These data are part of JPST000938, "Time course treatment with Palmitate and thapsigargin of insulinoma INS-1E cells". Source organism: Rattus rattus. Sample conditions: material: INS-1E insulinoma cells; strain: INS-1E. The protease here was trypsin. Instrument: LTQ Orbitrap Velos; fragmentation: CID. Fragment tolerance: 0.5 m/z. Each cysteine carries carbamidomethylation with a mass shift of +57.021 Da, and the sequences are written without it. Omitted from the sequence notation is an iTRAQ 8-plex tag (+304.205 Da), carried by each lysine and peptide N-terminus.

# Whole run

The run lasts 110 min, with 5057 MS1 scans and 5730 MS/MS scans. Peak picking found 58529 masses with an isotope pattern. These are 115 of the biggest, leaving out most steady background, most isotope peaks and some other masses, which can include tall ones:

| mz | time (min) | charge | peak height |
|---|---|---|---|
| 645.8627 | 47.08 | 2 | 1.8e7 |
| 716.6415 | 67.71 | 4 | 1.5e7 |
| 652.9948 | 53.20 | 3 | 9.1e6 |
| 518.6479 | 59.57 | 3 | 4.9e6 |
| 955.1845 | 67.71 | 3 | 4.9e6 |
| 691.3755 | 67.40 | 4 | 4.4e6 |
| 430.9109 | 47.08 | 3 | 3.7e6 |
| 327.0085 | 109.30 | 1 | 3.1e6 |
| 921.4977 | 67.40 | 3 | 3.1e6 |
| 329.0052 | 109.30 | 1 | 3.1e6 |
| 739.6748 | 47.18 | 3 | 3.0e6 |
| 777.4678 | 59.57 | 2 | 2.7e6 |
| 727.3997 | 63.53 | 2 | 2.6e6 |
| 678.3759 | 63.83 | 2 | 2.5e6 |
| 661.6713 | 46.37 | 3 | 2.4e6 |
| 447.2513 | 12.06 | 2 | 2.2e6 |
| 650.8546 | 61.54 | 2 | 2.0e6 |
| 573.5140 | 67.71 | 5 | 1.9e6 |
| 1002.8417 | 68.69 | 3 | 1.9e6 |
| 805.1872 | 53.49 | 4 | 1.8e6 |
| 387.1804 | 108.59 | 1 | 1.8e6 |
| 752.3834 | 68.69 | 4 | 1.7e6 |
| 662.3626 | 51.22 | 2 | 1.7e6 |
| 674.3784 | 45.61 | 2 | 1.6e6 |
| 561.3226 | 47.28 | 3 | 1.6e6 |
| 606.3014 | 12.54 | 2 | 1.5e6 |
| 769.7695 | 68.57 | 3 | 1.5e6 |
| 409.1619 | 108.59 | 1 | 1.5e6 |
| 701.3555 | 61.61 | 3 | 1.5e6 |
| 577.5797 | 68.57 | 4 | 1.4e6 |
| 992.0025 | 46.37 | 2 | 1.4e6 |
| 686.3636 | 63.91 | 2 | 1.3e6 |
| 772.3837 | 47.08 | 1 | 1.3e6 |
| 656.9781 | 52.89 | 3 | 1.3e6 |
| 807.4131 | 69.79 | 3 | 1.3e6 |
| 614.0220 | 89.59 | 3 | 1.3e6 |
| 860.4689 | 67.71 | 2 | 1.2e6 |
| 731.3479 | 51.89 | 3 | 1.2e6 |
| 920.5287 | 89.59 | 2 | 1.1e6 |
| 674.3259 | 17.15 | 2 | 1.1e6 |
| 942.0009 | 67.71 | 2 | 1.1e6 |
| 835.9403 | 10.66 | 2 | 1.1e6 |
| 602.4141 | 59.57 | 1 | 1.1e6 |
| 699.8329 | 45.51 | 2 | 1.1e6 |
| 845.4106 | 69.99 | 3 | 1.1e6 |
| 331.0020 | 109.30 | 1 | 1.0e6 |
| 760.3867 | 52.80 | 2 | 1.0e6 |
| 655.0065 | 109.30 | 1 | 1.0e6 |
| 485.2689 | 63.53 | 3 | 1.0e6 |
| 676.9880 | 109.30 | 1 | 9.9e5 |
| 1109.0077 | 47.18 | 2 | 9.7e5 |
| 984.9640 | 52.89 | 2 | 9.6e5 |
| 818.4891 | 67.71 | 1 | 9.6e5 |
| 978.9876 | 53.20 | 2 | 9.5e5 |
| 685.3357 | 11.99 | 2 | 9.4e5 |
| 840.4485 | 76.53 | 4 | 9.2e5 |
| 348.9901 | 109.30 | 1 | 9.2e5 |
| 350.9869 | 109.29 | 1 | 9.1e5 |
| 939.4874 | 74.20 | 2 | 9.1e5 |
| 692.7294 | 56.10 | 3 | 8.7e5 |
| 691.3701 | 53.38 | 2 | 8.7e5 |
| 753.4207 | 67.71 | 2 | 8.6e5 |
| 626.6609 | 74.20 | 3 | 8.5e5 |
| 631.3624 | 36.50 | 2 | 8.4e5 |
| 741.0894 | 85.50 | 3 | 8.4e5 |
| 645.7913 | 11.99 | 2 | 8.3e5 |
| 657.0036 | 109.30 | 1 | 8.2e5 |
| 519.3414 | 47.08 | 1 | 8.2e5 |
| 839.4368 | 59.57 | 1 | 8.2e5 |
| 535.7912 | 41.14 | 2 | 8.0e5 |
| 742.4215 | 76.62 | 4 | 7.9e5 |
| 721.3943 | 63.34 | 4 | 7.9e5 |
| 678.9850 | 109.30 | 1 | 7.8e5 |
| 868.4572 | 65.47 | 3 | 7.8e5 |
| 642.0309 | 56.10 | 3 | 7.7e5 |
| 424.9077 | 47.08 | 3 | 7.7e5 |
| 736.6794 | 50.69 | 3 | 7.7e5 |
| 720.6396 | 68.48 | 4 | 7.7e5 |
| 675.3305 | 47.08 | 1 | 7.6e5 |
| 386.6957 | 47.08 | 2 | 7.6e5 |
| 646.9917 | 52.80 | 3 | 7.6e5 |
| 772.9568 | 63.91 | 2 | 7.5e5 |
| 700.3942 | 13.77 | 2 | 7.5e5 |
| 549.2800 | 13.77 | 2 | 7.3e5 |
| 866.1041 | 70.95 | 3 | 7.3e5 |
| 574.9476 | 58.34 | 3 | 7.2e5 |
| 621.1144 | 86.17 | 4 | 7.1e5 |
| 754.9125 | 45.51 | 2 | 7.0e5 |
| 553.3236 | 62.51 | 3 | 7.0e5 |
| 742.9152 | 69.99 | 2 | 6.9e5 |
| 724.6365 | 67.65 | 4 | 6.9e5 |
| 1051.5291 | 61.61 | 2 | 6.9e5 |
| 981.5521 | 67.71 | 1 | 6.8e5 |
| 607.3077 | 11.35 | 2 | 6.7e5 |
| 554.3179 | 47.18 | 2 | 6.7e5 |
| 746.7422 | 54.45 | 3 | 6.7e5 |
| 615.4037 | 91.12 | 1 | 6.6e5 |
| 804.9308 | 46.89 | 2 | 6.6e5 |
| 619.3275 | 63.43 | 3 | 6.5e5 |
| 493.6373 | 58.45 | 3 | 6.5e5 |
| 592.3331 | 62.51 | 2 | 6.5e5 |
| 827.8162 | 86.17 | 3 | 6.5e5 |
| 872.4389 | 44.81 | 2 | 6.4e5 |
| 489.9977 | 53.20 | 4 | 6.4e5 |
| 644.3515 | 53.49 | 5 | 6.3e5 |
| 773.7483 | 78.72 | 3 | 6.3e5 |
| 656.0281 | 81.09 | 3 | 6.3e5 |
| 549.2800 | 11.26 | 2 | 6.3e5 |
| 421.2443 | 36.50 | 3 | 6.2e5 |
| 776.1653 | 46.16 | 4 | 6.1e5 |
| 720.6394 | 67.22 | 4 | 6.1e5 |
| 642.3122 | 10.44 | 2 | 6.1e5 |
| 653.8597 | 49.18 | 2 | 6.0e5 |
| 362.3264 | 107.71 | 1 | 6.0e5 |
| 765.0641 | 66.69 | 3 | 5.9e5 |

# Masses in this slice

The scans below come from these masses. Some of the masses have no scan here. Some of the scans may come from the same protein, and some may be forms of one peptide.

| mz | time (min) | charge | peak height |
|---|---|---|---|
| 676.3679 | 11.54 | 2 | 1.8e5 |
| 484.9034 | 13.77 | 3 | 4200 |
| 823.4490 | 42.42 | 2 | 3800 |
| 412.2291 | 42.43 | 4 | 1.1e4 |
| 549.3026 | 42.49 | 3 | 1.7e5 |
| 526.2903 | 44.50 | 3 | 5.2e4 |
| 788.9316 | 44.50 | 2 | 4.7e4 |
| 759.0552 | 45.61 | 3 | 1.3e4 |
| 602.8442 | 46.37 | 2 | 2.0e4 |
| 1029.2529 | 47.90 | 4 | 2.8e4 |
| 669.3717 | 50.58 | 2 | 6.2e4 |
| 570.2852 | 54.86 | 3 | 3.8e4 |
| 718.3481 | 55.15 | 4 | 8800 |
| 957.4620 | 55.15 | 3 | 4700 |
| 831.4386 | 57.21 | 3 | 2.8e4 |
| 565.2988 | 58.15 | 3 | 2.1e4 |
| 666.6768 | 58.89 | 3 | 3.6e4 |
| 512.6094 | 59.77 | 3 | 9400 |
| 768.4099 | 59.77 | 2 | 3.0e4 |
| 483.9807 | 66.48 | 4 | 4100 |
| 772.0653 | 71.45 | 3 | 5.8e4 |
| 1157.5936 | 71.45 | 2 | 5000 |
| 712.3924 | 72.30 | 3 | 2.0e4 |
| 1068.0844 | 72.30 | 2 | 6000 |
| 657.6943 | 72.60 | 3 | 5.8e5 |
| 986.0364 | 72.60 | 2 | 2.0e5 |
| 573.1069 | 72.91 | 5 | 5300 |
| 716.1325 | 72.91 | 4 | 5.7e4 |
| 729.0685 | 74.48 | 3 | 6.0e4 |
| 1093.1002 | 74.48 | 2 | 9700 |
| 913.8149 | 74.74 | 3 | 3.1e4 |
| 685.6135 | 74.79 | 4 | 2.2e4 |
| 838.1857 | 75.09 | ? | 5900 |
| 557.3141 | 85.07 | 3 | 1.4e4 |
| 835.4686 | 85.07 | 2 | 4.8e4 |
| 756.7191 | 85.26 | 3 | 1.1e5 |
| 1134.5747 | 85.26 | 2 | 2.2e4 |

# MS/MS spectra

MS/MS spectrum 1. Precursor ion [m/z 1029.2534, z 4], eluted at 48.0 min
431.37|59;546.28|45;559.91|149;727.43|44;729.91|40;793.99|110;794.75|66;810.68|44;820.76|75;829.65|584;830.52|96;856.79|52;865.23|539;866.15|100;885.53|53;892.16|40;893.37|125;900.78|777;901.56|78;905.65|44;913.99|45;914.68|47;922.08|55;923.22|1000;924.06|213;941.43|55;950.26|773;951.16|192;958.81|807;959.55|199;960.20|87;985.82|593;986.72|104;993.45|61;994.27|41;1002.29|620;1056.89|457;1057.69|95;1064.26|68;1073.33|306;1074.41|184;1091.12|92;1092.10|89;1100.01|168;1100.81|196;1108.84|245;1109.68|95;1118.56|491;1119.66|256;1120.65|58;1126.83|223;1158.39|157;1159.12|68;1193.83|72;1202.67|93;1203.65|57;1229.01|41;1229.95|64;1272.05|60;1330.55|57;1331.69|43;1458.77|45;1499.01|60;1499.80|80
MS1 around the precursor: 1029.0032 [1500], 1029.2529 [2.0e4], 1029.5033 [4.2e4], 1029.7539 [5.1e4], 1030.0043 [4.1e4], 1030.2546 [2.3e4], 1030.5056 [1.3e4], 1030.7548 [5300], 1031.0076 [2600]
Plausible peptides: {"QEQQQQQQQQAAAVAAASAPQAQSSQPQSM(+15.99)LDQQR": 0.99}
Protein: Bromodomain containing 4 (Brd4, D3ZGX8, Rattus norvegicus)
Annotated peaks: 431.37 -> y3; 546.28 -> y4; 559.91 -> y9^2; 793.99 -> b10^2; 829.65 -> b11^2; 893.37 -> y7; 923.22 -> y16^2; 958.81 -> y17^2; 1002.29 -> y18^2; 1056.89 -> b17^2; 1073.33 -> y20^2; 1091.12 -> b18-H2O^2; 1108.84 -> y21^2; 1118.56 -> y9; 1119.66 -> y9 iso1; 1126.83 -> b19-H2O^2; 1158.39 -> y22^2; 1193.83 -> y23^2; 1202.67 -> b7; 1203.65 -> b7 iso1; 1229.01 -> y24^2; 1330.55 -> b8; 1331.69 -> b8 iso1; 1458.77 -> b9; 1499.01 -> b26^2

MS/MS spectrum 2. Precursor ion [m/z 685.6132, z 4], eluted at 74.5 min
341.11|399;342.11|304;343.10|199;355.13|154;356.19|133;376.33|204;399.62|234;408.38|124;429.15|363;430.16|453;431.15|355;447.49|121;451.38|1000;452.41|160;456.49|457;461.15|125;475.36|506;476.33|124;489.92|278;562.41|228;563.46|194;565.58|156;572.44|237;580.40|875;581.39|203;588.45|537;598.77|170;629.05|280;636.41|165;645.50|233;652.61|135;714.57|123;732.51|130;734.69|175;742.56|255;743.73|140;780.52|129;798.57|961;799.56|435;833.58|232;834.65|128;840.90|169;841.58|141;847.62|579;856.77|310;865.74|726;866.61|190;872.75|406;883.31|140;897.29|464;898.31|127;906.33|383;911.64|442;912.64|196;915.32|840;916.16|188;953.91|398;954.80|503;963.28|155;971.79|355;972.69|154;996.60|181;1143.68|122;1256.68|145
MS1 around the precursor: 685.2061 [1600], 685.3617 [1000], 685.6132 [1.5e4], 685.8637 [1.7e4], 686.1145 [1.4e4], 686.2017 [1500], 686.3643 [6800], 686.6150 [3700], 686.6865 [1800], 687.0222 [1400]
Plausible peptides: {"AVIGSTYM(+15.99)LTQDEVLW(+31.99)EK": 0.90}
Protein: Major vault protein (Mvp, Q62667, Rattus norvegicus)
Annotated peaks: 376.33 -> b1; 451.38 -> y1; 452.41 -> y1 iso1; 456.49 -> y4^2; 475.36 -> b2; 476.33 -> b2 iso1; 562.41 -> y2-H2O; 580.40 -> y2; 581.39 -> y2 iso1; 588.45 -> b3; 629.05 -> b9^2; 645.50 -> b4; 714.57 -> b5-H2O; 732.51 -> b5; 742.56 -> y9^2; 798.57 -> y3; 799.56 -> y3 iso1; 833.58 -> b6; 834.65 -> b6 iso1; 865.74 -> b13^2; 872.75 -> y11^2; 911.64 -> y4; 912.64 -> y4 iso1; 915.32 -> b14^2; 953.91 -> y12^2; 971.79 -> b15^2; 996.60 -> b7; 1143.68 -> b8; 1256.68 -> b9

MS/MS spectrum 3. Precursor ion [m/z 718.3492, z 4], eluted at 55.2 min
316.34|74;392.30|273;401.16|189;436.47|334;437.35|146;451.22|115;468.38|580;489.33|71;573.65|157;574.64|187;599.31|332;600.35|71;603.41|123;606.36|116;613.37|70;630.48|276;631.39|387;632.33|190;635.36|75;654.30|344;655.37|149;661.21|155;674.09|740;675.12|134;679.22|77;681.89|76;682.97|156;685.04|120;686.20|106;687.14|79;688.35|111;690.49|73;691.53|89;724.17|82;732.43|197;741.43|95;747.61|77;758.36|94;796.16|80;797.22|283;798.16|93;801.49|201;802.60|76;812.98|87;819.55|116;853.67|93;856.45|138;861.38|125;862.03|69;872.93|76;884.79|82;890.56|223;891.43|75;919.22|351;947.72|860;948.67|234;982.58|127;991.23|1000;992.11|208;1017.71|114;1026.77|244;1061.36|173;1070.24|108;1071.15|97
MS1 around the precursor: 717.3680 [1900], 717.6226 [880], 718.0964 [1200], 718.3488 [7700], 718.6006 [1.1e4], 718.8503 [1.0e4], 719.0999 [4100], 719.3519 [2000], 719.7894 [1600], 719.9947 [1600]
Plausible peptides: {"YYTSASGDEM(+15.99)VSLKDYCTR": 0.99}
Protein: Heat shock protein HSP 90-alpha (Hsp90aa1, P82995, Rattus norvegicus)
Annotated peaks: 316.34 -> b2^2; 468.38 -> b1; 489.33 -> b6^2; 599.31 -> y4; 600.35 -> y4 iso1; 603.41 -> a2; 630.48 -> y7^2; 631.39 -> b2; 632.33 -> b2 iso1; 674.09 -> y8^2; 685.04 -> y15^3; 732.43 -> b3; 747.61 -> y17^3; 797.22 -> y10^2; 801.49 -> b4-H2O; 802.60 -> b4-H2O iso1; 819.55 -> b4; 861.38 -> y11^2; 890.56 -> b5; 891.43 -> b5 iso1; 919.22 -> y12^2; 947.72 -> y13^2; 991.23 -> y14^2; 1026.77 -> y15^2; 1070.24 -> y16^2 or b14-H2O^2

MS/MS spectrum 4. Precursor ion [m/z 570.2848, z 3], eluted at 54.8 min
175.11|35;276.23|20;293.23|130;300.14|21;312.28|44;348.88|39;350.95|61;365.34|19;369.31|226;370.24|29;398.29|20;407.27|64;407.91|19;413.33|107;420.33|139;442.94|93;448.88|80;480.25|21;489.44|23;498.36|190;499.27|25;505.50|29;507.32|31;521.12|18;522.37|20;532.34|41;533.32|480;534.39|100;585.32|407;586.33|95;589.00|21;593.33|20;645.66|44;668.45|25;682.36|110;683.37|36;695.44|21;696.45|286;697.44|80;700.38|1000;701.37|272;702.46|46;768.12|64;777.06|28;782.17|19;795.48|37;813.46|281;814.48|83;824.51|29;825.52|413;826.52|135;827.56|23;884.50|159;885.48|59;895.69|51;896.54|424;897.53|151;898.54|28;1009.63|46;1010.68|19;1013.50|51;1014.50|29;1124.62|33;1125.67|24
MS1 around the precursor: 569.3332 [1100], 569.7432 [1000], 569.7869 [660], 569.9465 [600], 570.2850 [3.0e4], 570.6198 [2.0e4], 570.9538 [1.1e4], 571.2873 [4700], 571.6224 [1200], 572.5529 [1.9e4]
Plausible peptides: {"DLYEAIDSEGHR": 0.99}
Protein: Small integral membrane protein 8 (Smim8, A6IIN4, Rattus norvegicus)
Annotated peaks: 175.11 -> y1; 293.23 -> y5^2; 312.28 -> y2; 350.95 -> y6^2; 369.31 -> y3; 370.24 -> y3 iso1; 407.27 -> y7^2; 413.33 -> b4^2; 420.33 -> b1; 442.94 -> y8^2; 480.25 -> y4-H2O; 498.36 -> y4; 499.27 -> y4 iso1; 507.32 -> y9^2; 533.32 -> b2; 534.39 -> b2 iso1; 585.32 -> y5; 586.33 -> y5 iso1; 589.00 -> y10^2; 668.45 -> a3; 682.36 -> y6-H2O; 696.45 -> b3; 697.44 -> b3 iso1; 700.38 -> y6; 701.37 -> y6 iso1; 768.12 -> b11^2; 795.48 -> y7-H2O; 813.46 -> y7; 814.48 -> y7 iso1; 825.52 -> b4; 826.52 -> b4 iso1; 884.50 -> y8; 885.48 -> y8 iso1; 896.54 -> b5; 897.53 -> b5 iso1; 1009.63 -> b6; 1010.68 -> b6 iso1; 1013.50 -> y9; 1014.50 -> y9 iso1; 1124.62 -> b7; 1125.67 -> b7 iso1

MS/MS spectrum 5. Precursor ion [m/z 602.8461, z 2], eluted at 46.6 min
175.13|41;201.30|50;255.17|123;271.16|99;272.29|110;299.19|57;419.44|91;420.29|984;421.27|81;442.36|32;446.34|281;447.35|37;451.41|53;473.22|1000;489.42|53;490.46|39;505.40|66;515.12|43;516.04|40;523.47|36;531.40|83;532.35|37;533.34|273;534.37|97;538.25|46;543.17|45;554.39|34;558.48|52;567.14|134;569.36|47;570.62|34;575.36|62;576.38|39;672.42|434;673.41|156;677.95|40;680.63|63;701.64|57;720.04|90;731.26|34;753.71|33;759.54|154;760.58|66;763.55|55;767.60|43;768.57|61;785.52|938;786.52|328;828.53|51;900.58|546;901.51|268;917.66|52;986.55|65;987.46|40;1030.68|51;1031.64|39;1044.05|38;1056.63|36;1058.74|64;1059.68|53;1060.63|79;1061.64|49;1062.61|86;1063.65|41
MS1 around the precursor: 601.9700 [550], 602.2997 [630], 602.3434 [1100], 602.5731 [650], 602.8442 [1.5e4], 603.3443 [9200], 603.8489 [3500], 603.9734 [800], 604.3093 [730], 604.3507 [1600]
Plausible peptides: {"DLPESALR": 0.99}
Protein: Bifunctional purine biosynthesis protein ATIC (Atic, O35567, Rattus norvegicus)
Annotated peaks: 175.13 -> y1; 271.16 -> y2-NH3; 420.29 -> b1; 421.27 -> b1 iso1; 446.34 -> y4; 447.35 -> y4 iso1; 505.40 -> a2; 533.34 -> b2; 534.37 -> b2 iso1; 575.36 -> y5; 672.42 -> y6; 673.41 -> y6 iso1; 759.54 -> b4; 760.58 -> b4 iso1; 768.57 -> y7-NH3; 785.52 -> y7; 786.52 -> y7 iso1; 828.53 -> b5-H2O; 917.66 -> b6; 1030.68 -> b7; 1031.64 -> b7 iso1

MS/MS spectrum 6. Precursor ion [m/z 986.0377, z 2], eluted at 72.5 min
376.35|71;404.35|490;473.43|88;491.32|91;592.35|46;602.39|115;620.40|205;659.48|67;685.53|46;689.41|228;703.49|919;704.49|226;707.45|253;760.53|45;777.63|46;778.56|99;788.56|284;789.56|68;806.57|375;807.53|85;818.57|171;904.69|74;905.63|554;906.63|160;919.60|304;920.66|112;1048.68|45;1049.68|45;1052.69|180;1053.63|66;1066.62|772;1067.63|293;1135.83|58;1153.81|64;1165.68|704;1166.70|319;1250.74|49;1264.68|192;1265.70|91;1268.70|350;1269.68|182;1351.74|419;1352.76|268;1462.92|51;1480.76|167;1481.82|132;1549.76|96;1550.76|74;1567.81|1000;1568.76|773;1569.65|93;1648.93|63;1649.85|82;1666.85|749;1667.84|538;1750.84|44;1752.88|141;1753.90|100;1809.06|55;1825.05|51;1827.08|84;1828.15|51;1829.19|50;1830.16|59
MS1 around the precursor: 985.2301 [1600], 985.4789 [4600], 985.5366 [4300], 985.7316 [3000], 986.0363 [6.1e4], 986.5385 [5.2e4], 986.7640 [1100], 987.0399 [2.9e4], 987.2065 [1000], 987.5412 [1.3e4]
Plausible peptides: {"VSESVVFTDTNSILR": 0.99}
Protein: Bifunctional glutamate/proline--tRNA ligase (Eprs1, A0A8I6GJ92, Rattus norvegicus)
Annotated peaks: 376.35 -> a1; 404.35 -> b1; 473.43 -> b2-H2O; 491.32 -> b2; 592.35 -> a3; 602.39 -> y5 or b3-H2O; 620.40 -> b3; 685.53 -> y6-H2O; 689.41 -> b4-H2O; 703.49 -> y6; 704.49 -> y6 iso1; 707.45 -> b4; 778.56 -> a5; 788.56 -> b5-H2O; 789.56 -> b5-H2O iso1; 806.57 -> b5; 807.53 -> b5 iso1; 818.57 -> y7; 905.63 -> b6; 906.63 -> b6 iso1; 919.60 -> y8; 920.66 -> y8 iso1; 1048.68 -> y9-H2O; 1049.68 -> y9-NH3; 1052.69 -> b7; 1053.63 -> b7 iso1; 1066.62 -> y9; 1067.63 -> y9 iso1; 1135.83 -> b8-H2O; 1153.81 -> b8; 1165.68 -> y10; 1166.70 -> y10 iso1; 1250.74 -> b9-H2O; 1264.68 -> y11; 1265.70 -> y11 iso1; 1268.70 -> b9; 1269.68 -> b9 iso1; 1351.74 -> y12; 1352.76 -> y12 iso1; 1462.92 -> y13-H2O; 1480.76 -> y13; 1481.82 -> y13 iso1; 1549.76 -> y14-H2O; 1567.81 -> y14; 1568.76 -> y14 iso1

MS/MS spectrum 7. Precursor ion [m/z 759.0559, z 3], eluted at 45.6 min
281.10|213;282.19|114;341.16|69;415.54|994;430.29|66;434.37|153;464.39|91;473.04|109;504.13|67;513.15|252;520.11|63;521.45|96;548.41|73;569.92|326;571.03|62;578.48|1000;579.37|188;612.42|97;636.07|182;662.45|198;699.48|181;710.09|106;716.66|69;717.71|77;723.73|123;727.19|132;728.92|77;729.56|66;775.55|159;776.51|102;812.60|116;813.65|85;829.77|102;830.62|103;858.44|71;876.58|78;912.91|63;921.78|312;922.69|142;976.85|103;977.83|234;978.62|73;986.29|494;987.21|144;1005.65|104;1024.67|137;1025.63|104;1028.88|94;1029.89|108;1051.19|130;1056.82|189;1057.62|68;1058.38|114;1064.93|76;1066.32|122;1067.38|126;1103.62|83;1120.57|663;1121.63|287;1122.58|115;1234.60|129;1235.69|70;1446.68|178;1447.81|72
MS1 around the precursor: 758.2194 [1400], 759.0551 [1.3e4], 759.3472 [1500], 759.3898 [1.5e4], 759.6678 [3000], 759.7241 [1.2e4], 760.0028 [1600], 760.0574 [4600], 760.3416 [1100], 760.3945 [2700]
Plausible peptides: {"ENNLTEDNPDLSVAQRR": 0.99}
Protein: Sentrin-specific protease 7 (Senp7, D3ZF42, Rattus norvegicus)
Annotated peaks: 415.54 -> y7^2; 434.37 -> b1; 473.04 -> y8^2; 521.45 -> y9^2; 548.41 -> b2; 578.48 -> y10^2; 612.42 -> y5-NH3; 636.07 -> y11^2; 662.45 -> b3; 699.48 -> y6-NH3; 716.66 -> y6; 775.55 -> b4; 776.51 -> b4 iso1; 812.60 -> y7-NH3; 858.44 -> b5-H2O; 876.58 -> b5; 921.78 -> y16^2; 1005.65 -> b6; 1051.19 -> b16^2; 1103.62 -> b7-NH3; 1120.57 -> b7; 1121.63 -> b7 iso1; 1234.60 -> b8; 1235.69 -> b8 iso1; 1446.68 -> b10; 1447.81 -> b10 iso1

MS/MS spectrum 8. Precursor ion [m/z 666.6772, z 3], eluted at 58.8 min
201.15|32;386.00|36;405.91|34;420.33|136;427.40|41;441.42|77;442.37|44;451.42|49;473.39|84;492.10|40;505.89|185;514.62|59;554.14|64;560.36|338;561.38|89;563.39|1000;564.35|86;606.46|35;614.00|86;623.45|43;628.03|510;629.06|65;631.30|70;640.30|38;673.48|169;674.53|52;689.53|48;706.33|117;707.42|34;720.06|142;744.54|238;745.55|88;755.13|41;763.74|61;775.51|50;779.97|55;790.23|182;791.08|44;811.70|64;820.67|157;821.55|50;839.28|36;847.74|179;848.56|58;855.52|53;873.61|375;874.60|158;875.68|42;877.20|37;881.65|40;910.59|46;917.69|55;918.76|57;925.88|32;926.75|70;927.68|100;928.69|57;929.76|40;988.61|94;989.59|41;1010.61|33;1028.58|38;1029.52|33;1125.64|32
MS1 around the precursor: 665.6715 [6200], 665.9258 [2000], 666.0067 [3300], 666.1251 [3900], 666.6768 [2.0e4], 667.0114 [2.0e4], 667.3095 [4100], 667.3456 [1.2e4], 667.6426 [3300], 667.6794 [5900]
Plausible peptides: {"DRFSAEDEALSNIAR": 0.99}
Protein: Leucine-rich repeat flightless-interacting protein 2 (Lrrfip2, A0A8I5ZQP7, Rattus norvegicus)
Annotated peaks: 405.91 -> b4^2; 420.33 -> b1; 441.42 -> b5^2; 473.39 -> y4; 505.89 -> b6^2; 560.36 -> y5; 561.38 -> y5 iso1; 563.39 -> b7^2; 628.03 -> b8^2; 673.48 -> y6; 674.53 -> y6 iso1; 720.06 -> b10^2; 744.54 -> y7; 745.55 -> y7 iso1; 790.23 -> y14^2; 820.67 -> b12^2; 855.52 -> y8-H2O; 873.61 -> y8; 874.60 -> y8 iso1; 877.20 -> b13^2; 881.65 -> b5; 988.61 -> y9; 989.59 -> y9 iso1; 1010.61 -> b6; 1125.64 -> b7

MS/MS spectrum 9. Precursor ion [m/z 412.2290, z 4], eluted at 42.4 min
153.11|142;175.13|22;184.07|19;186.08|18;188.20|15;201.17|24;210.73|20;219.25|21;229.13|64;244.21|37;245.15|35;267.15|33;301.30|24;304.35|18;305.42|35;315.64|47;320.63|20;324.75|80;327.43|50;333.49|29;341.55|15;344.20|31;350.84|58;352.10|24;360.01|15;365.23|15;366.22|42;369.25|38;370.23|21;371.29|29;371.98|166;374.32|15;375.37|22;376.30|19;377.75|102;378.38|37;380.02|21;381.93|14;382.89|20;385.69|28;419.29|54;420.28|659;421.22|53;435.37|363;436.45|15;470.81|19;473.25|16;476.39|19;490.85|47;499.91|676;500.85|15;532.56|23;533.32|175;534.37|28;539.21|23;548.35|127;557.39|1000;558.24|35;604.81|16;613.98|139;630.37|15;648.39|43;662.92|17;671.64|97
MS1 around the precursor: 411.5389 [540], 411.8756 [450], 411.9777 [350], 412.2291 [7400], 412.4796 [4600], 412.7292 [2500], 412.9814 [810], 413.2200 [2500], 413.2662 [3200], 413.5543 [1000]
Plausible peptides: {"DIDEDFKR": 0.99}
Protein: Atlastin GTPase 2 (Atl2, A0ABK0L7Q4, Rattus norvegicus)
Annotated peaks: 175.13 -> y1; 371.98 -> y6^3; 377.75 -> y3^2; 420.28 -> b1; 421.22 -> b1 iso1; 435.37 -> y4^2; 499.91 -> y5^2; 533.32 -> b2; 534.37 -> b2 iso1; 548.35 -> y6-H2O^2; 557.39 -> y6^2; 613.98 -> y7^2; 648.39 -> b3

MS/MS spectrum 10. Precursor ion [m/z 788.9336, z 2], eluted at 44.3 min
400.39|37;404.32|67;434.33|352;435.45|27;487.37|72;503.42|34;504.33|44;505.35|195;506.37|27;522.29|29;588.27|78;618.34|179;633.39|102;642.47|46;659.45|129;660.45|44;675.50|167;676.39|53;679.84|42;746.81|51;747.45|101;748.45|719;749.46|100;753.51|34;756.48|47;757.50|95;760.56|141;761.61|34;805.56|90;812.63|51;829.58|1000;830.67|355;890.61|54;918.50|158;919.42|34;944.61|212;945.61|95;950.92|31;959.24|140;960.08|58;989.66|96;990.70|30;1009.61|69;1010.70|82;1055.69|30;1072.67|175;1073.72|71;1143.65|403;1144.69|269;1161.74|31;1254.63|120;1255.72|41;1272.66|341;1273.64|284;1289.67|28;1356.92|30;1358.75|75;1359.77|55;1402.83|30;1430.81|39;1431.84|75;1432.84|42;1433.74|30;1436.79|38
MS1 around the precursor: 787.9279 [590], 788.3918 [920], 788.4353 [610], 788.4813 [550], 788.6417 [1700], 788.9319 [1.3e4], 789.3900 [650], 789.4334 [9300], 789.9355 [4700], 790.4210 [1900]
Plausible peptides: {"EAQDGLATAQLR": 0.99}
Protein: Liprin-alpha-3 (Ppfia3, Q91Z79, Rattus norvegicus)
Annotated peaks: 434.33 -> b1; 435.45 -> b1 iso1; 505.35 -> b2; 506.37 -> b2 iso1; 588.27 -> y5; 633.39 -> b3; 642.47 -> y6-NH3; 659.45 -> y6; 660.45 -> y6 iso1; 748.45 -> b4; 749.46 -> b4 iso1; 805.56 -> b5; 829.58 -> y8; 830.67 -> y8 iso1; 890.61 -> a6; 918.50 -> b6; 919.42 -> b6 iso1; 944.61 -> y9; 945.61 -> y9 iso1; 989.66 -> b7; 990.70 -> b7 iso1; 1055.69 -> y10-NH3; 1072.67 -> y10; 1143.65 -> y11; 1161.74 -> b9; 1272.66 -> b10-NH3; 1273.64 -> b10-NH3 iso1; 1289.67 -> b10; 1402.83 -> b11

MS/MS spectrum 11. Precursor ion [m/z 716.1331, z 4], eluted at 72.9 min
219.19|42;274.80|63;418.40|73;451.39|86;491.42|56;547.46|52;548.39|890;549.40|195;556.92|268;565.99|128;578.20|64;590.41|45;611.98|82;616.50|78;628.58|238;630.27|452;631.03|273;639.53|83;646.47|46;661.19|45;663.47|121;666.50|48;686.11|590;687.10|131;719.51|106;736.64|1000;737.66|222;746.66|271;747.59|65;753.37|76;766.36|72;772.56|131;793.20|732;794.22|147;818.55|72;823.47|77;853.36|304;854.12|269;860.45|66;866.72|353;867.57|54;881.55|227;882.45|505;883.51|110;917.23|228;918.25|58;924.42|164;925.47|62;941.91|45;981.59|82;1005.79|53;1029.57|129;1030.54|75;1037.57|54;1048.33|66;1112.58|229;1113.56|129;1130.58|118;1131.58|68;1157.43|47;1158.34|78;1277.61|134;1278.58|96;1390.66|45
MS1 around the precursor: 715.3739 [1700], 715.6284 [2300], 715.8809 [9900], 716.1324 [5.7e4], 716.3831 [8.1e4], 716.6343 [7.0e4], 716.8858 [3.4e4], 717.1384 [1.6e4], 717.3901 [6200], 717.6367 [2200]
Plausible peptides: {"IGDEYFTFITDCKDPK": 0.99}
Protein: T-complex protein 1 subunit gamma (Cct3, Q6P502, Rattus norvegicus)
Annotated peaks: 274.80 -> y2^2; 418.40 -> b1; 451.39 -> y1; 548.39 -> y2; 549.40 -> y2 iso1; 565.99 -> b7^2; 578.20 -> y9^3; 590.41 -> b3; 611.98 -> y10^3; 628.58 -> y5^2; 630.27 -> b8-H2O^2; 639.53 -> b8^2; 646.47 -> y3-NH3; 663.47 -> y3; 686.11 -> y6^2; 719.51 -> b4; 736.64 -> y7^2; 746.66 -> b10^2; 793.20 -> y8^2; 866.72 -> y9^2; 882.45 -> b5; 883.51 -> b5 iso1; 917.23 -> y10^2; 981.59 -> y11-H2O^2; 1029.57 -> b6; 1030.54 -> b6 iso1; 1112.58 -> b7-H2O; 1113.56 -> b7-H2O iso1; 1130.58 -> b7; 1131.58 -> b7 iso1; 1277.61 -> b8; 1278.58 -> b8 iso1; 1390.66 -> b9

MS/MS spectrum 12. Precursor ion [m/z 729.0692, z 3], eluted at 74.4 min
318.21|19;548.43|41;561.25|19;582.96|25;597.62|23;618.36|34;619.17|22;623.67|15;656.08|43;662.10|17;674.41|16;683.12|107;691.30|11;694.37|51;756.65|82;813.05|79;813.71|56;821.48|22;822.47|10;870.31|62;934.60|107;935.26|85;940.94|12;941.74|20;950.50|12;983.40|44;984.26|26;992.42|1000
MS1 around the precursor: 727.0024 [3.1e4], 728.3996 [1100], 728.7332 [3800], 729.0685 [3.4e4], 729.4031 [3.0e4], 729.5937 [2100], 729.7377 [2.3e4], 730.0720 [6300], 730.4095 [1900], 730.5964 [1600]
Plausible peptides: {"SKLNLAEFLNEDPS": 0.99}
Protein: Non-SMC condensin I complex, subunit G (Ncapg, D3ZD72, Rattus norvegicus)
Annotated peaks: 318.21 -> y3; 582.96 -> b5^2; 674.41 -> y6; 683.12 -> b7^2; 756.65 -> b8^2; 813.05 -> b9^2; 821.48 -> y7; 822.47 -> y7 iso1; 870.31 -> b10^2; 934.60 -> b11^2; 950.50 -> y8; 992.42 -> b12^2

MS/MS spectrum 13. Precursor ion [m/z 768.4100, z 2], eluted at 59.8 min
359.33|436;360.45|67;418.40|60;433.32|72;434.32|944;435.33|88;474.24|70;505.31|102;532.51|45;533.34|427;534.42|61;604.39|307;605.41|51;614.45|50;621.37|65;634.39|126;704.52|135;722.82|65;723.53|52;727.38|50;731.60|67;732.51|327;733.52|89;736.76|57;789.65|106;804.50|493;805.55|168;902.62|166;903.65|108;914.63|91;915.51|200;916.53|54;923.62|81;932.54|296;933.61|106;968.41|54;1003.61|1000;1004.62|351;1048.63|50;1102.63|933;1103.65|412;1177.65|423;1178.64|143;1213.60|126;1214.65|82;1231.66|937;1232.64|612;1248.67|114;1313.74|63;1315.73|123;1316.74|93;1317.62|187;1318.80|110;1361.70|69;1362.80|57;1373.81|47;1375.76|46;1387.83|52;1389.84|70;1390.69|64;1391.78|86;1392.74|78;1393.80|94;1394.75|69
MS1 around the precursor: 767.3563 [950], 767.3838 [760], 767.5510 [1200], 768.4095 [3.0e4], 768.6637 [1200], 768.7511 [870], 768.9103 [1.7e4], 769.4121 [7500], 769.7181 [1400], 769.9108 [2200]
Plausible peptides: {"EVAQGLCDAIR": 0.99}
Protein: NAD(+) hydrolase SARM1 (Sarm1, D3ZUM2, Rattus norvegicus)
Annotated peaks: 359.33 -> y3; 360.45 -> y3 iso1; 434.32 -> b1; 435.33 -> b1 iso1; 474.24 -> y4; 505.31 -> a2; 533.34 -> b2; 534.42 -> b2 iso1; 604.39 -> b3; 605.41 -> b3 iso1; 634.39 -> y5; 704.52 -> a4; 732.51 -> b4; 733.52 -> b4 iso1; 789.65 -> b5; 804.50 -> y7; 805.55 -> y7 iso1; 902.62 -> b6; 903.65 -> b6 iso1; 915.51 -> y8-NH3; 916.53 -> y8-NH3 iso1; 932.54 -> y8; 933.61 -> y8 iso1; 1003.61 -> y9; 1004.62 -> y9 iso1; 1102.63 -> y10; 1103.65 -> y10 iso1; 1177.65 -> b8; 1178.64 -> b8 iso1; 1231.66 -> b9-NH3; 1232.64 -> b9-NH3 iso1; 1248.67 -> b9; 1361.70 -> b10; 1362.80 -> b10 iso1

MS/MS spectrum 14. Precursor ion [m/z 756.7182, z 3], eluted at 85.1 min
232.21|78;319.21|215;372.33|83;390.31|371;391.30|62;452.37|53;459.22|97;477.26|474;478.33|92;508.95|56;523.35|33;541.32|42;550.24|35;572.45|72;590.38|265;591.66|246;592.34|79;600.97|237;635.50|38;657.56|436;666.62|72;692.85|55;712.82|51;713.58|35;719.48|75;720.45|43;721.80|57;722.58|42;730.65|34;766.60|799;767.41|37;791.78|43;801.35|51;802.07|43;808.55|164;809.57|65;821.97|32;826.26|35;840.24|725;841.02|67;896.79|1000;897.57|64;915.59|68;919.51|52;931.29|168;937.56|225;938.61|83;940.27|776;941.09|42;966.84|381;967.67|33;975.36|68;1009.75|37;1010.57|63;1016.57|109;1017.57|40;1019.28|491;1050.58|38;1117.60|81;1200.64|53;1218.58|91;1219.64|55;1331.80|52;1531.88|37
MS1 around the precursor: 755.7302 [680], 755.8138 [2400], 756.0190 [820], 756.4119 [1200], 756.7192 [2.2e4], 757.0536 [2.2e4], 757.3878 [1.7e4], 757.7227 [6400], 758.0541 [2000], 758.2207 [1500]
Plausible peptides: {"FAGGDYTTTLEAFISASGR": 0.99}
Protein: Bifunctional glutamate/proline--tRNA ligase (Eprs1, A0A8I6GJ92, Rattus norvegicus)
Annotated peaks: 232.21 -> y2; 319.21 -> y3; 372.33 -> y4-H2O; 390.31 -> y4; 391.30 -> y4 iso1; 452.37 -> b1; 459.22 -> y5-H2O; 477.26 -> y5; 478.33 -> y5 iso1; 523.35 -> b2; 572.45 -> y6-H2O; 590.38 -> y6; 600.97 -> b9-H2O^2; 657.56 -> b10-H2O^2; 666.62 -> b10^2; 719.48 -> y7-H2O; 766.60 -> b12^2; 808.55 -> y8; 809.57 -> y8 iso1; 840.24 -> b13^2; 896.79 -> b14^2; 915.59 -> b6; 919.51 -> y9-H2O; 931.29 -> b15-H2O^2; 937.56 -> y9; 938.61 -> y9 iso1; 940.27 -> b15^2; 966.84 -> b16-H2O^2; 1016.57 -> b7; 1017.57 -> b7 iso1; 1019.28 -> b17^2; 1050.58 -> y10; 1117.60 -> b8; 1200.64 -> b9-H2O; 1218.58 -> b9; 1219.64 -> b9 iso1; 1331.80 -> b10; 1531.88 -> b12

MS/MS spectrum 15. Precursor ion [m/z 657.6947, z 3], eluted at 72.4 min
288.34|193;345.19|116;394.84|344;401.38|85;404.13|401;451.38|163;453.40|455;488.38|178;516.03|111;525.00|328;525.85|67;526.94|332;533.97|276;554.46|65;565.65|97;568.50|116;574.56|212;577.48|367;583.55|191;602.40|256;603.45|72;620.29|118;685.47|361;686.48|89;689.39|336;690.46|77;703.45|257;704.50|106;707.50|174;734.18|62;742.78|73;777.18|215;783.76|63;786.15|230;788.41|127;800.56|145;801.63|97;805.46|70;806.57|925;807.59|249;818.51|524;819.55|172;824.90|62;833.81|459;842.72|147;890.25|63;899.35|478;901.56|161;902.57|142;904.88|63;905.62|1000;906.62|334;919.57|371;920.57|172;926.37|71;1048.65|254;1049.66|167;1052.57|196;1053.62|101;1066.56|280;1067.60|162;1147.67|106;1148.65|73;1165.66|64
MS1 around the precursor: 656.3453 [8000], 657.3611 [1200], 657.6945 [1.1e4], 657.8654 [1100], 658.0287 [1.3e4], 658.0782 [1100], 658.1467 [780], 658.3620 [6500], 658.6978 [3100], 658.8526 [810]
Same neutral mass as scan 6, at another charge and at about the same time. Shared peaks include that scan's b5, b6, b7, y6, y7, y8, y9 and y10.
Plausible peptides: {"VSESVVFTDTNSILR": 0.99}
Protein: Bifunctional glutamate/proline--tRNA ligase (Eprs1, A0A8I6GJ92, Rattus norvegicus)
Annotated peaks: 288.34 -> y2; 401.38 -> y3; 488.38 -> y4; 526.94 -> b7^2; 533.97 -> y9^2; 568.50 -> b8-H2O^2; 577.48 -> b8^2; 583.55 -> y10^2; 602.40 -> y5; 603.45 -> y5 iso1; 620.29 -> b3; 685.47 -> b10^2; 689.39 -> b4-H2O; 690.46 -> b4-H2O iso1; 703.45 -> y6; 704.50 -> y6 iso1; 707.50 -> b4; 777.18 -> b12-H2O^2; 786.15 -> b12^2; 788.41 -> b5-H2O; 806.57 -> b5; 807.59 -> b5 iso1; 818.51 -> y7; 819.55 -> y7 iso1; 842.72 -> b13^2; 890.25 -> b14-H2O^2; 899.35 -> b14^2; 901.56 -> y8-H2O; 905.62 -> b6; 906.62 -> b6 iso1; 919.57 -> y8; 920.57 -> y8 iso1; 1052.57 -> b7; 1053.62 -> b7 iso1; 1066.56 -> y9; 1067.60 -> y9 iso1; 1147.67 -> y10-H2O; 1165.66 -> y10

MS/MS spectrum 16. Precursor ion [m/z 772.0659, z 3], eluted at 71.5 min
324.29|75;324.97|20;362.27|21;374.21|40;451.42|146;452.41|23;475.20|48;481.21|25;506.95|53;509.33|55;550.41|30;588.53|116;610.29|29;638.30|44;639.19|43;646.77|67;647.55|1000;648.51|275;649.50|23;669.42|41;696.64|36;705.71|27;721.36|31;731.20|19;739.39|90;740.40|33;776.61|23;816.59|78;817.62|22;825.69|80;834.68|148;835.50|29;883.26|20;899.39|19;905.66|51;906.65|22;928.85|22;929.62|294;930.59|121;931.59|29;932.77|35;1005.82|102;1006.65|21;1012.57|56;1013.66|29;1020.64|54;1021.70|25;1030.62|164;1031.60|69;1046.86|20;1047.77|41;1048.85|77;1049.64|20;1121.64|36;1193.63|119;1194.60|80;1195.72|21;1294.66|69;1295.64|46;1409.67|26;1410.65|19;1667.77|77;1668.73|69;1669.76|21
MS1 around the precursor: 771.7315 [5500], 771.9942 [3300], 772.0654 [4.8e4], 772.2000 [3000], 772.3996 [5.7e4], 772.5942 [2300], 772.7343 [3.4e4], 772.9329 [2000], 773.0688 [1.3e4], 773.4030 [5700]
Plausible peptides: {"GFCFITYTDEEPVK": 0.99}
Protein: Heterogeneous nuclear ribonucleoprotein D-like (Hnrnpdl, Q3SWU3, Rattus norvegicus)
Annotated peaks: 324.29 -> y3^2; 362.27 -> b1; 451.42 -> y1; 452.41 -> y1 iso1; 509.33 -> b2; 550.41 -> y2; 588.53 -> b7-H2O^2; 647.55 -> y3; 648.51 -> y3 iso1; 669.42 -> b3; 776.61 -> y4; 816.59 -> b4; 817.62 -> b4 iso1; 825.69 -> b11-H2O^2; 834.68 -> b11^2; 905.66 -> y5; 906.65 -> y5 iso1; 929.62 -> b5; 930.59 -> b5 iso1; 1012.57 -> b6-H2O; 1013.66 -> b6-H2O iso1; 1020.64 -> y6; 1021.70 -> y6 iso1; 1030.62 -> b6; 1031.60 -> b6 iso1; 1121.64 -> y7; 1193.63 -> b7; 1194.60 -> b7 iso1; 1294.66 -> b8; 1295.64 -> b8 iso1; 1409.67 -> b9; 1410.65 -> b9 iso1; 1667.77 -> b11; 1668.73 -> b11 iso1

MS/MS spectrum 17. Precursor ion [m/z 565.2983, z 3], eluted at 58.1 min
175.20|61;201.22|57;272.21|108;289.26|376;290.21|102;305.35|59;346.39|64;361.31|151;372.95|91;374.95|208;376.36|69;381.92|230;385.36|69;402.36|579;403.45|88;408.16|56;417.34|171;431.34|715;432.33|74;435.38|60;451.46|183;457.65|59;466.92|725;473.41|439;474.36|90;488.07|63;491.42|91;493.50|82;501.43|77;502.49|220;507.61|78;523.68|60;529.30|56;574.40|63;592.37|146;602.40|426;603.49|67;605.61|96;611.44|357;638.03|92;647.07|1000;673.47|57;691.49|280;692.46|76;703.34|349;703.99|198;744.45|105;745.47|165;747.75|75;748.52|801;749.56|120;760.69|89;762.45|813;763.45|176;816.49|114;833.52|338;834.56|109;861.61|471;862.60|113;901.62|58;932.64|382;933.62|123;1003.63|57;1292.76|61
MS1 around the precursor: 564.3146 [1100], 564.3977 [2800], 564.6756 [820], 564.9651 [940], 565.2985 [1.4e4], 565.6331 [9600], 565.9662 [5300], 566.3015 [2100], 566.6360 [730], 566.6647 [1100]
Plausible peptides: {"ADTVGLACEAINR": 0.99}
Protein: DnaJ heat shock protein family (Hsp40) member C13 (Dnajc13, A0A8I6AFJ7, Rattus norvegicus)
Annotated peaks: 175.20 -> y1; 272.21 -> y2-NH3; 289.26 -> y2; 346.39 -> b4^2; 372.95 -> y6-H2O^2; 374.95 -> b5^2; 376.36 -> b1; 381.92 -> y6^2; 385.36 -> y3-NH3; 402.36 -> y3; 403.45 -> y3 iso1; 417.34 -> y7^2; 431.34 -> b6^2; 466.92 -> b7^2; 473.41 -> y4; 474.36 -> y4 iso1; 491.42 -> b2; 493.50 -> y9-H2O^2; 502.49 -> y9^2; 574.40 -> b3-H2O; 592.37 -> b3; 602.40 -> y5; 603.49 -> y5 iso1; 611.44 -> b9^2; 638.03 -> b10-H2O^2; 647.07 -> b10^2; 673.47 -> b4-H2O; 691.49 -> b4; 692.46 -> b4 iso1; 703.34 -> b11^2; 744.45 -> y6-H2O; 745.47 -> y6-NH3; 748.52 -> b5; 749.56 -> b5 iso1; 760.69 -> b12^2; 762.45 -> y6; 763.45 -> y6 iso1; 816.49 -> y7-NH3; 833.52 -> y7; 834.56 -> y7 iso1; 861.61 -> b6; 862.60 -> b6 iso1; 932.64 -> b7; 933.62 -> b7 iso1; 1003.63 -> y9; 1292.76 -> b10

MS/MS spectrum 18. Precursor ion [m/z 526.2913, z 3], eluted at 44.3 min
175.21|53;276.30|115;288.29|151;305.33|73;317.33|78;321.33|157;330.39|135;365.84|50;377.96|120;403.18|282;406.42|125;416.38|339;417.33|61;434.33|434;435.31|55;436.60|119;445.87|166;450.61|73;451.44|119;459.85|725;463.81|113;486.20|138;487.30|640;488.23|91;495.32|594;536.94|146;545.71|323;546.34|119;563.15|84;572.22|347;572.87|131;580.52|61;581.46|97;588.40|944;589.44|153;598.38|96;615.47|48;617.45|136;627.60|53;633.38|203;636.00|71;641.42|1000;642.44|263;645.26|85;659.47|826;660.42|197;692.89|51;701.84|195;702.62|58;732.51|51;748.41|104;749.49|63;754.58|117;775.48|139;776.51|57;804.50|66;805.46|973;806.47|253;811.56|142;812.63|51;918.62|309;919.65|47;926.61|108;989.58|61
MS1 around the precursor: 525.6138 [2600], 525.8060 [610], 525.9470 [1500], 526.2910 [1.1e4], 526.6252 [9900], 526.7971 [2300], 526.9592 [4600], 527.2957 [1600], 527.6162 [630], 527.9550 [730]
Same neutral mass as scan 10, in a different charge state and at about the same time. The peaks in common include scan 10's b1, b3, b4, b5, b6, b7, y5 and y6.
Plausible peptides: {"EAQDGLATAQLR": 0.99}
Protein: Liprin-alpha-3 (Ppfia3, Q91Z79, Rattus norvegicus)
Annotated peaks: 175.21 -> y1; 288.29 -> y2; 321.33 -> y6-H2O^2; 330.39 -> y6^2; 377.96 -> y7-H2O^2; 406.42 -> a1 or y8-H2O^2; 416.38 -> y3; 417.33 -> y3 iso1; 434.33 -> b1; 435.31 -> b1 iso1; 459.85 -> b6^2; 463.81 -> y9-H2O^2; 487.30 -> y4; 488.23 -> y4 iso1; 495.32 -> b7^2; 536.94 -> y10^2 or b8-H2O^2; 545.71 -> b8^2; 572.22 -> y11^2 or b9-H2O^2; 581.46 -> b9^2; 588.40 -> y5; 589.44 -> y5 iso1; 615.47 -> b3-H2O; 633.38 -> b3; 645.26 -> b10^2; 659.47 -> y6; 660.42 -> y6 iso1; 692.89 -> b11-H2O^2; 701.84 -> b11^2; 748.41 -> b4; 749.49 -> b4 iso1; 805.46 -> b5; 806.47 -> b5 iso1; 811.56 -> y8-H2O; 812.63 -> y8-H2O iso1; 918.62 -> b6; 919.65 -> b6 iso1; 926.61 -> y9-H2O; 989.58 -> b7

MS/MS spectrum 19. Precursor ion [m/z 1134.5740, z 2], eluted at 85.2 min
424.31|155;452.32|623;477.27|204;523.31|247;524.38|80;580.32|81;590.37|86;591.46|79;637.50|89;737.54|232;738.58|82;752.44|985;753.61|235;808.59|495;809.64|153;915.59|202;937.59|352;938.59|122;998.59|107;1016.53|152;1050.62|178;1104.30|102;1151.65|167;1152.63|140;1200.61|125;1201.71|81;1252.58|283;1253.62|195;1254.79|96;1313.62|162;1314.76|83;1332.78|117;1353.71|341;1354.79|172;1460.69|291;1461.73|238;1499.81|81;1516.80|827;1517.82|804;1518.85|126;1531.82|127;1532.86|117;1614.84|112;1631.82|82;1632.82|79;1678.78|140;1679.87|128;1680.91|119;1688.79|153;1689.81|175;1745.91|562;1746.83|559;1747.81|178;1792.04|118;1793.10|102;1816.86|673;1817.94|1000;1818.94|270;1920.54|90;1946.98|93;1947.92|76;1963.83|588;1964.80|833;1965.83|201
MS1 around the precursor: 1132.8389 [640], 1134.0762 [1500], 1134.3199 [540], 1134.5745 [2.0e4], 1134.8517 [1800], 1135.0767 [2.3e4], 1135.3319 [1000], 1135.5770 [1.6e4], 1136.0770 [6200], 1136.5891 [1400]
The same neutral mass as scan 14, in a different charge state and at about the same time. Shared peaks include that scan's b6, b7, b12, y5, y6, y8, y9 and y10.
Plausible peptides: {"FAGGDYTTTLEAFISASGR": 0.99}
Protein: Bifunctional glutamate/proline--tRNA ligase (Eprs1, A0A8I6GJ92, Rattus norvegicus)
Annotated peaks: 424.31 -> a1; 452.32 -> b1; 477.27 -> y5; 523.31 -> b2; 524.38 -> b2 iso1; 580.32 -> b3; 590.37 -> y6; 637.50 -> b4; 737.54 -> y7; 738.58 -> y7 iso1; 752.44 -> b5; 753.61 -> b5 iso1; 808.59 -> y8; 809.64 -> y8 iso1; 915.59 -> b6; 937.59 -> y9; 938.59 -> y9 iso1; 998.59 -> b7-H2O; 1016.53 -> b7; 1050.62 -> y10; 1151.65 -> y11; 1152.63 -> y11 iso1; 1200.61 -> b9-H2O; 1201.71 -> b9-H2O iso1; 1252.58 -> y12; 1253.62 -> y12 iso1; 1313.62 -> b10-H2O; 1314.76 -> b10-H2O iso1; 1353.71 -> y13; 1354.79 -> y13 iso1; 1460.69 -> b11; 1461.73 -> b11 iso1; 1499.81 -> y14-NH3; 1516.80 -> y14; 1517.82 -> y14 iso1; 1531.82 -> b12; 1532.86 -> b12 iso1; 1614.84 -> y15-NH3; 1631.82 -> y15; 1632.82 -> y15 iso1; 1678.78 -> b13; 1679.87 -> b13 iso1; 1688.79 -> y16; 1689.81 -> y16 iso1; 1745.91 -> y17; 1746.83 -> y17 iso1; 1792.04 -> b14; 1793.10 -> b14 iso1; 1816.86 -> y18

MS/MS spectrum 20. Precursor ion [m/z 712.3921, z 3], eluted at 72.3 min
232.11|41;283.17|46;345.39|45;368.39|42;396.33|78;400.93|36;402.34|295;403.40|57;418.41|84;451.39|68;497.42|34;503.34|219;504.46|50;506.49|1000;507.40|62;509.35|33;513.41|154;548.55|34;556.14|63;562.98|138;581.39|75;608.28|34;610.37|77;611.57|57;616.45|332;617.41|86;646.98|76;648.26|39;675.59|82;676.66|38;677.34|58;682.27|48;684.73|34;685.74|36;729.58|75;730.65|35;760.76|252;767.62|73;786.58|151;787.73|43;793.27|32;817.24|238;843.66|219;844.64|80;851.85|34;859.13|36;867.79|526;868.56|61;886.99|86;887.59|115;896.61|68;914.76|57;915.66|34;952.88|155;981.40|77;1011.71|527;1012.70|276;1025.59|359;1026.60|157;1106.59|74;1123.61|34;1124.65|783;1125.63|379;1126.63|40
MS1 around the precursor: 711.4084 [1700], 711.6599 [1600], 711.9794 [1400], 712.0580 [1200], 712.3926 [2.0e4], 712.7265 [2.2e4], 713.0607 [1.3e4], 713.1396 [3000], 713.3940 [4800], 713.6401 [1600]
Plausible peptides: {"LYGEEEVPAGGIITGIGR": 0.99}
Protein: Methylcrotonoyl-CoA carboxylase beta chain, mitochondrial (Mccc2, Q5XIT9, Rattus norvegicus)
Annotated peaks: 345.39 -> y3; 402.34 -> y4; 403.40 -> y4 iso1; 418.41 -> b1; 503.34 -> y5; 504.46 -> y5 iso1; 506.49 -> y11^2; 513.41 -> b6^2; 556.14 -> y12^2; 562.98 -> b7^2; 581.39 -> b2; 610.37 -> a3; 616.45 -> y6; 617.41 -> y6 iso1; 646.98 -> b9^2; 675.59 -> b10^2; 729.58 -> y7; 730.65 -> y7 iso1; 760.76 -> b12^2; 767.62 -> b4; 786.58 -> y8; 787.73 -> y8 iso1; 817.24 -> b13^2; 843.66 -> y9; 844.64 -> y9 iso1; 867.79 -> b14^2; 886.99 -> b15-H2O^2; 914.76 -> y10; 915.66 -> y10 iso1; 952.88 -> b16^2; 1011.71 -> y11; 1012.70 -> y11 iso1; 1025.59 -> b6; 1026.60 -> b6 iso1; 1124.65 -> b7; 1125.63 -> b7 iso1

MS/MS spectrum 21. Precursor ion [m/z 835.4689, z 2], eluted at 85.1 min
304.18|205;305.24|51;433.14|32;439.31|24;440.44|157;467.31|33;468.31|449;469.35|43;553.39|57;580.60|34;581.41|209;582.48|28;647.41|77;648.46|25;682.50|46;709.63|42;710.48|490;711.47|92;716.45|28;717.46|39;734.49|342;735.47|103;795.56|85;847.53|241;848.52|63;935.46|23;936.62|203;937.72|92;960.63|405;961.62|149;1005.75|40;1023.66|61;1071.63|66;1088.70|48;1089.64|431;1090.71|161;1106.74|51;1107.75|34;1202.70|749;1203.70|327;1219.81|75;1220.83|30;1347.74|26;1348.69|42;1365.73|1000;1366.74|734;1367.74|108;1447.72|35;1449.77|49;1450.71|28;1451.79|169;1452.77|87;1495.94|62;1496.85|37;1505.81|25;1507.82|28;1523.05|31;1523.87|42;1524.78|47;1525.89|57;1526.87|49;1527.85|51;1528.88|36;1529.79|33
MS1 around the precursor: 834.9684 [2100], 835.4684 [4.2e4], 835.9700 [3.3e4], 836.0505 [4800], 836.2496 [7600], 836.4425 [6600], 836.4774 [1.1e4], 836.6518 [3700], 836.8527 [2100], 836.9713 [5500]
Plausible peptides: {"YLELISTIEER": 0.99}
Protein: Intraflagellar transport protein 122 homolog (Ift122, A0ABK0LHF1, Rattus norvegicus)
Annotated peaks: 304.18 -> y2; 433.14 -> y3; 440.44 -> a1; 468.31 -> b1; 469.35 -> b1 iso1; 553.39 -> a2; 581.41 -> b2; 582.48 -> b2 iso1; 647.41 -> y5; 648.46 -> y5 iso1; 682.50 -> a3; 710.48 -> b3; 711.47 -> b3 iso1; 716.45 -> y6-H2O; 717.46 -> y6-NH3; 734.49 -> y6; 735.47 -> y6 iso1; 795.56 -> a4; 847.53 -> y7; 848.52 -> y7 iso1; 936.62 -> b5; 937.72 -> b5 iso1; 960.63 -> y8; 961.62 -> y8 iso1; 1005.75 -> b6-H2O; 1023.66 -> b6; 1071.63 -> y9-H2O; 1089.64 -> y9; 1090.71 -> y9 iso1; 1106.74 -> b7-H2O; 1107.75 -> b7-H2O iso1; 1202.70 -> y10; 1203.70 -> y10 iso1; 1219.81 -> b8-H2O; 1220.83 -> b8-H2O iso1; 1495.94 -> b10; 1496.85 -> b10 iso1

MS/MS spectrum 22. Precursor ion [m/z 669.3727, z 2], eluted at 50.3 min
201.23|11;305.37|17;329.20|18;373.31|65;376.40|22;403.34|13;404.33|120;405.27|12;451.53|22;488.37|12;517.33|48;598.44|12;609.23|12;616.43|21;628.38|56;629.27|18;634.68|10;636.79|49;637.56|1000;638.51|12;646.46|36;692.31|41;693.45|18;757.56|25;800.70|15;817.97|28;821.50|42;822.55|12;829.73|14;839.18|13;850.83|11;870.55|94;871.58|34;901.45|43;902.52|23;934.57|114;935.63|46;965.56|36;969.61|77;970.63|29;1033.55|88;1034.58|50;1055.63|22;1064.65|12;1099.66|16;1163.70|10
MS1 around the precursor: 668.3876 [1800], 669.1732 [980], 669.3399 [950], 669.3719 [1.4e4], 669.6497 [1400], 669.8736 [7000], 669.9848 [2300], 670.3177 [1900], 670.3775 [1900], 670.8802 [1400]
Plausible peptides: {"VLEGM(+15.99)DVVR": 0.99}
Protein: Peptidyl-prolyl cis-trans isomerase B (Ppib, P24368, Rattus norvegicus)
Annotated peaks: 373.31 -> y3; 376.40 -> a1; 404.33 -> b1; 405.27 -> b1 iso1; 517.33 -> b2; 628.38 -> b3-H2O; 629.27 -> b3-H2O iso1; 646.46 -> b3; 692.31 -> y6; 693.45 -> y6 iso1; 821.50 -> y7; 934.57 -> y8; 935.63 -> y8 iso1; 965.56 -> b6; 1064.65 -> b7; 1163.70 -> b8

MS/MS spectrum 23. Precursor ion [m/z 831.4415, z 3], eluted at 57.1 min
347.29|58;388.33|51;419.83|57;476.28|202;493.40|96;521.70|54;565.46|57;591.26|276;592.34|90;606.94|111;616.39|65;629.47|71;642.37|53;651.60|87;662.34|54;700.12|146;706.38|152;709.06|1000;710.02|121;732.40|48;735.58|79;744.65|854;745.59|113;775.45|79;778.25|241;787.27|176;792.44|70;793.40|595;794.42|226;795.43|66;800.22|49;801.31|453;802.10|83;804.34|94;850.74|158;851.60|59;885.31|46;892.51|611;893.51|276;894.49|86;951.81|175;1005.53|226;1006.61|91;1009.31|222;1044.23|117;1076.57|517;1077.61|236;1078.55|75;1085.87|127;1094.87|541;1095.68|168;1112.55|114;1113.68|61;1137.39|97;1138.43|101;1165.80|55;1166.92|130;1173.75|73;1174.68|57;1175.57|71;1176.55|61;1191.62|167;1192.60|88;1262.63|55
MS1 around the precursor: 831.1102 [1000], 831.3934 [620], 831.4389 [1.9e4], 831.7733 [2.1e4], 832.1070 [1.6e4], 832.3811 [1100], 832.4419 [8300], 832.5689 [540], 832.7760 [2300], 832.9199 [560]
Plausible peptides: {"TKFGSTADALVSDDEATR": 0.99}
Protein: MIA SH3 domain ER export factor 3 (Mia3, A0ABK0LMS4, Rattus norvegicus)
Annotated peaks: 347.29 -> y3; 419.83 -> b2^2; 476.28 -> y4; 493.40 -> b3^2; 565.46 -> b5^2; 591.26 -> y5; 592.34 -> y5 iso1; 651.60 -> b7^2; 706.38 -> y6; 709.06 -> b8^2; 735.58 -> b9-H2O^2; 744.65 -> b9^2; 775.45 -> y7-H2O; 793.40 -> y7; 794.42 -> y7 iso1; 801.31 -> b10^2; 850.74 -> b11^2; 892.51 -> y8; 893.51 -> y8 iso1; 951.81 -> b13^2; 1005.53 -> y9; 1006.61 -> y9 iso1; 1009.31 -> b14^2; 1044.23 -> y17^2; 1076.57 -> y10; 1077.61 -> y10 iso1; 1191.62 -> y11; 1192.60 -> y11 iso1; 1262.63 -> y12

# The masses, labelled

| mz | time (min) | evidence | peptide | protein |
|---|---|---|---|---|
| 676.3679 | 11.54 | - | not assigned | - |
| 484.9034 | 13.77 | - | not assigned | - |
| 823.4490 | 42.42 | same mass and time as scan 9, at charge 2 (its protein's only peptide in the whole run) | DIDEDFKR | Atl2 (rests on one peptide) |
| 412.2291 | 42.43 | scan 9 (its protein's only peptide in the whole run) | DIDEDFKR | Atl2 (rests on one peptide) |
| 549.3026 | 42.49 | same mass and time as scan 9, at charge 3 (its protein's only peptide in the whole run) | DIDEDFKR | Atl2 (rests on one peptide) |
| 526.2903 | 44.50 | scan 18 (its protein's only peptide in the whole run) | EAQDGLATAQLR | Ppfia3 (rests on one peptide) |
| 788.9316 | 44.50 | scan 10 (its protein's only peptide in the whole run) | EAQDGLATAQLR | Ppfia3 (rests on one peptide) |
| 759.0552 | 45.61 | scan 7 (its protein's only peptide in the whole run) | ENNLTEDNPDLSVAQRR | Senp7 (rests on one peptide) |
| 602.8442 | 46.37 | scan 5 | DLPESALR | Atic |
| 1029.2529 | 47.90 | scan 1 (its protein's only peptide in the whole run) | QEQQQQQQQQAAAVAAASAPQAQSSQPQSM(+15.99)LDQQR | Brd4 (rests on one peptide) |
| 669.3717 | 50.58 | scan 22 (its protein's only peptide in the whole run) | VLEGM(+15.99)DVVR | Ppib (rests on one peptide) |
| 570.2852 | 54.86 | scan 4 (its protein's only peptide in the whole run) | DLYEAIDSEGHR | Smim8 (rests on one peptide) |
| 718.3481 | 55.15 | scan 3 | YYTSASGDEM(+15.99)VSLKDYCTR | Hsp90aa1 |
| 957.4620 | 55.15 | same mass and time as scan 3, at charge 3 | YYTSASGDEM(+15.99)VSLKDYCTR | Hsp90aa1 |
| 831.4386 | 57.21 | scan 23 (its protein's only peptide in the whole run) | TKFGSTADALVSDDEATR | Mia3 (rests on one peptide) |
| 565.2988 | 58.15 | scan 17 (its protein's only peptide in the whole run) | ADTVGLACEAINR | Dnajc13 (rests on one peptide) |
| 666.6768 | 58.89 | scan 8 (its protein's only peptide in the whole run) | DRFSAEDEALSNIAR | Lrrfip2 (rests on one peptide) |
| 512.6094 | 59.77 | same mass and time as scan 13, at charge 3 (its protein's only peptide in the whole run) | EVAQGLCDAIR | Sarm1 (rests on one peptide) |
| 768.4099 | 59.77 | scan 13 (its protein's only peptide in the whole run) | EVAQGLCDAIR | Sarm1 (rests on one peptide) |
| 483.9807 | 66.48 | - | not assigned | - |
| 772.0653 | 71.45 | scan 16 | GFCFITYTDEEPVK | Hnrnpdl |
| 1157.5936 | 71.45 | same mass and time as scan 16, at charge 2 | GFCFITYTDEEPVK | Hnrnpdl |
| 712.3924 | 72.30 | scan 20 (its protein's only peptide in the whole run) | LYGEEEVPAGGIITGIGR | Mccc2 (rests on one peptide) |
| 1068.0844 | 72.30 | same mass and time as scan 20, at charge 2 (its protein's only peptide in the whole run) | LYGEEEVPAGGIITGIGR | Mccc2 (rests on one peptide) |
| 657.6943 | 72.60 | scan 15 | VSESVVFTDTNSILR | Eprs1 |
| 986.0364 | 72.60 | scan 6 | VSESVVFTDTNSILR | Eprs1 |
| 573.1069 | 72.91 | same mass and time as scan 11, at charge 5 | IGDEYFTFITDCKDPK | Cct3 |
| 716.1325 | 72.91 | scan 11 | IGDEYFTFITDCKDPK | Cct3 |
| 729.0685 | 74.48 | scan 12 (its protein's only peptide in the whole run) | SKLNLAEFLNEDPS | Ncapg (rests on one peptide) |
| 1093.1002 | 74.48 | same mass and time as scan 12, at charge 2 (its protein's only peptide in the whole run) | SKLNLAEFLNEDPS | Ncapg (rests on one peptide) |
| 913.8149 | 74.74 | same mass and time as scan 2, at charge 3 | AVIGSTYM(+15.99)LTQDEVLW(+31.99)EK | Mvp |
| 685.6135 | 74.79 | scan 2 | AVIGSTYM(+15.99)LTQDEVLW(+31.99)EK | Mvp |
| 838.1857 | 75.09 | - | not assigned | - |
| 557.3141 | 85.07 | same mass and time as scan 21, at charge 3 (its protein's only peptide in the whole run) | YLELISTIEER | Ift122 (rests on one peptide) |
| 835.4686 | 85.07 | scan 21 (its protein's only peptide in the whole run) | YLELISTIEER | Ift122 (rests on one peptide) |
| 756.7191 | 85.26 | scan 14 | FAGGDYTTTLEAFISASGR | Eprs1 |
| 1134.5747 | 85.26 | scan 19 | FAGGDYTTTLEAFISASGR | Eprs1 |

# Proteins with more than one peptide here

- Scans 6, 14, 15 and 19: 2 peptides of Bifunctional glutamate/proline--tRNA ligase (Eprs1, A0A8I6GJ92, Rattus norvegicus). These scans cover residues 42-56 and 1223-1241 of its 1519 residues.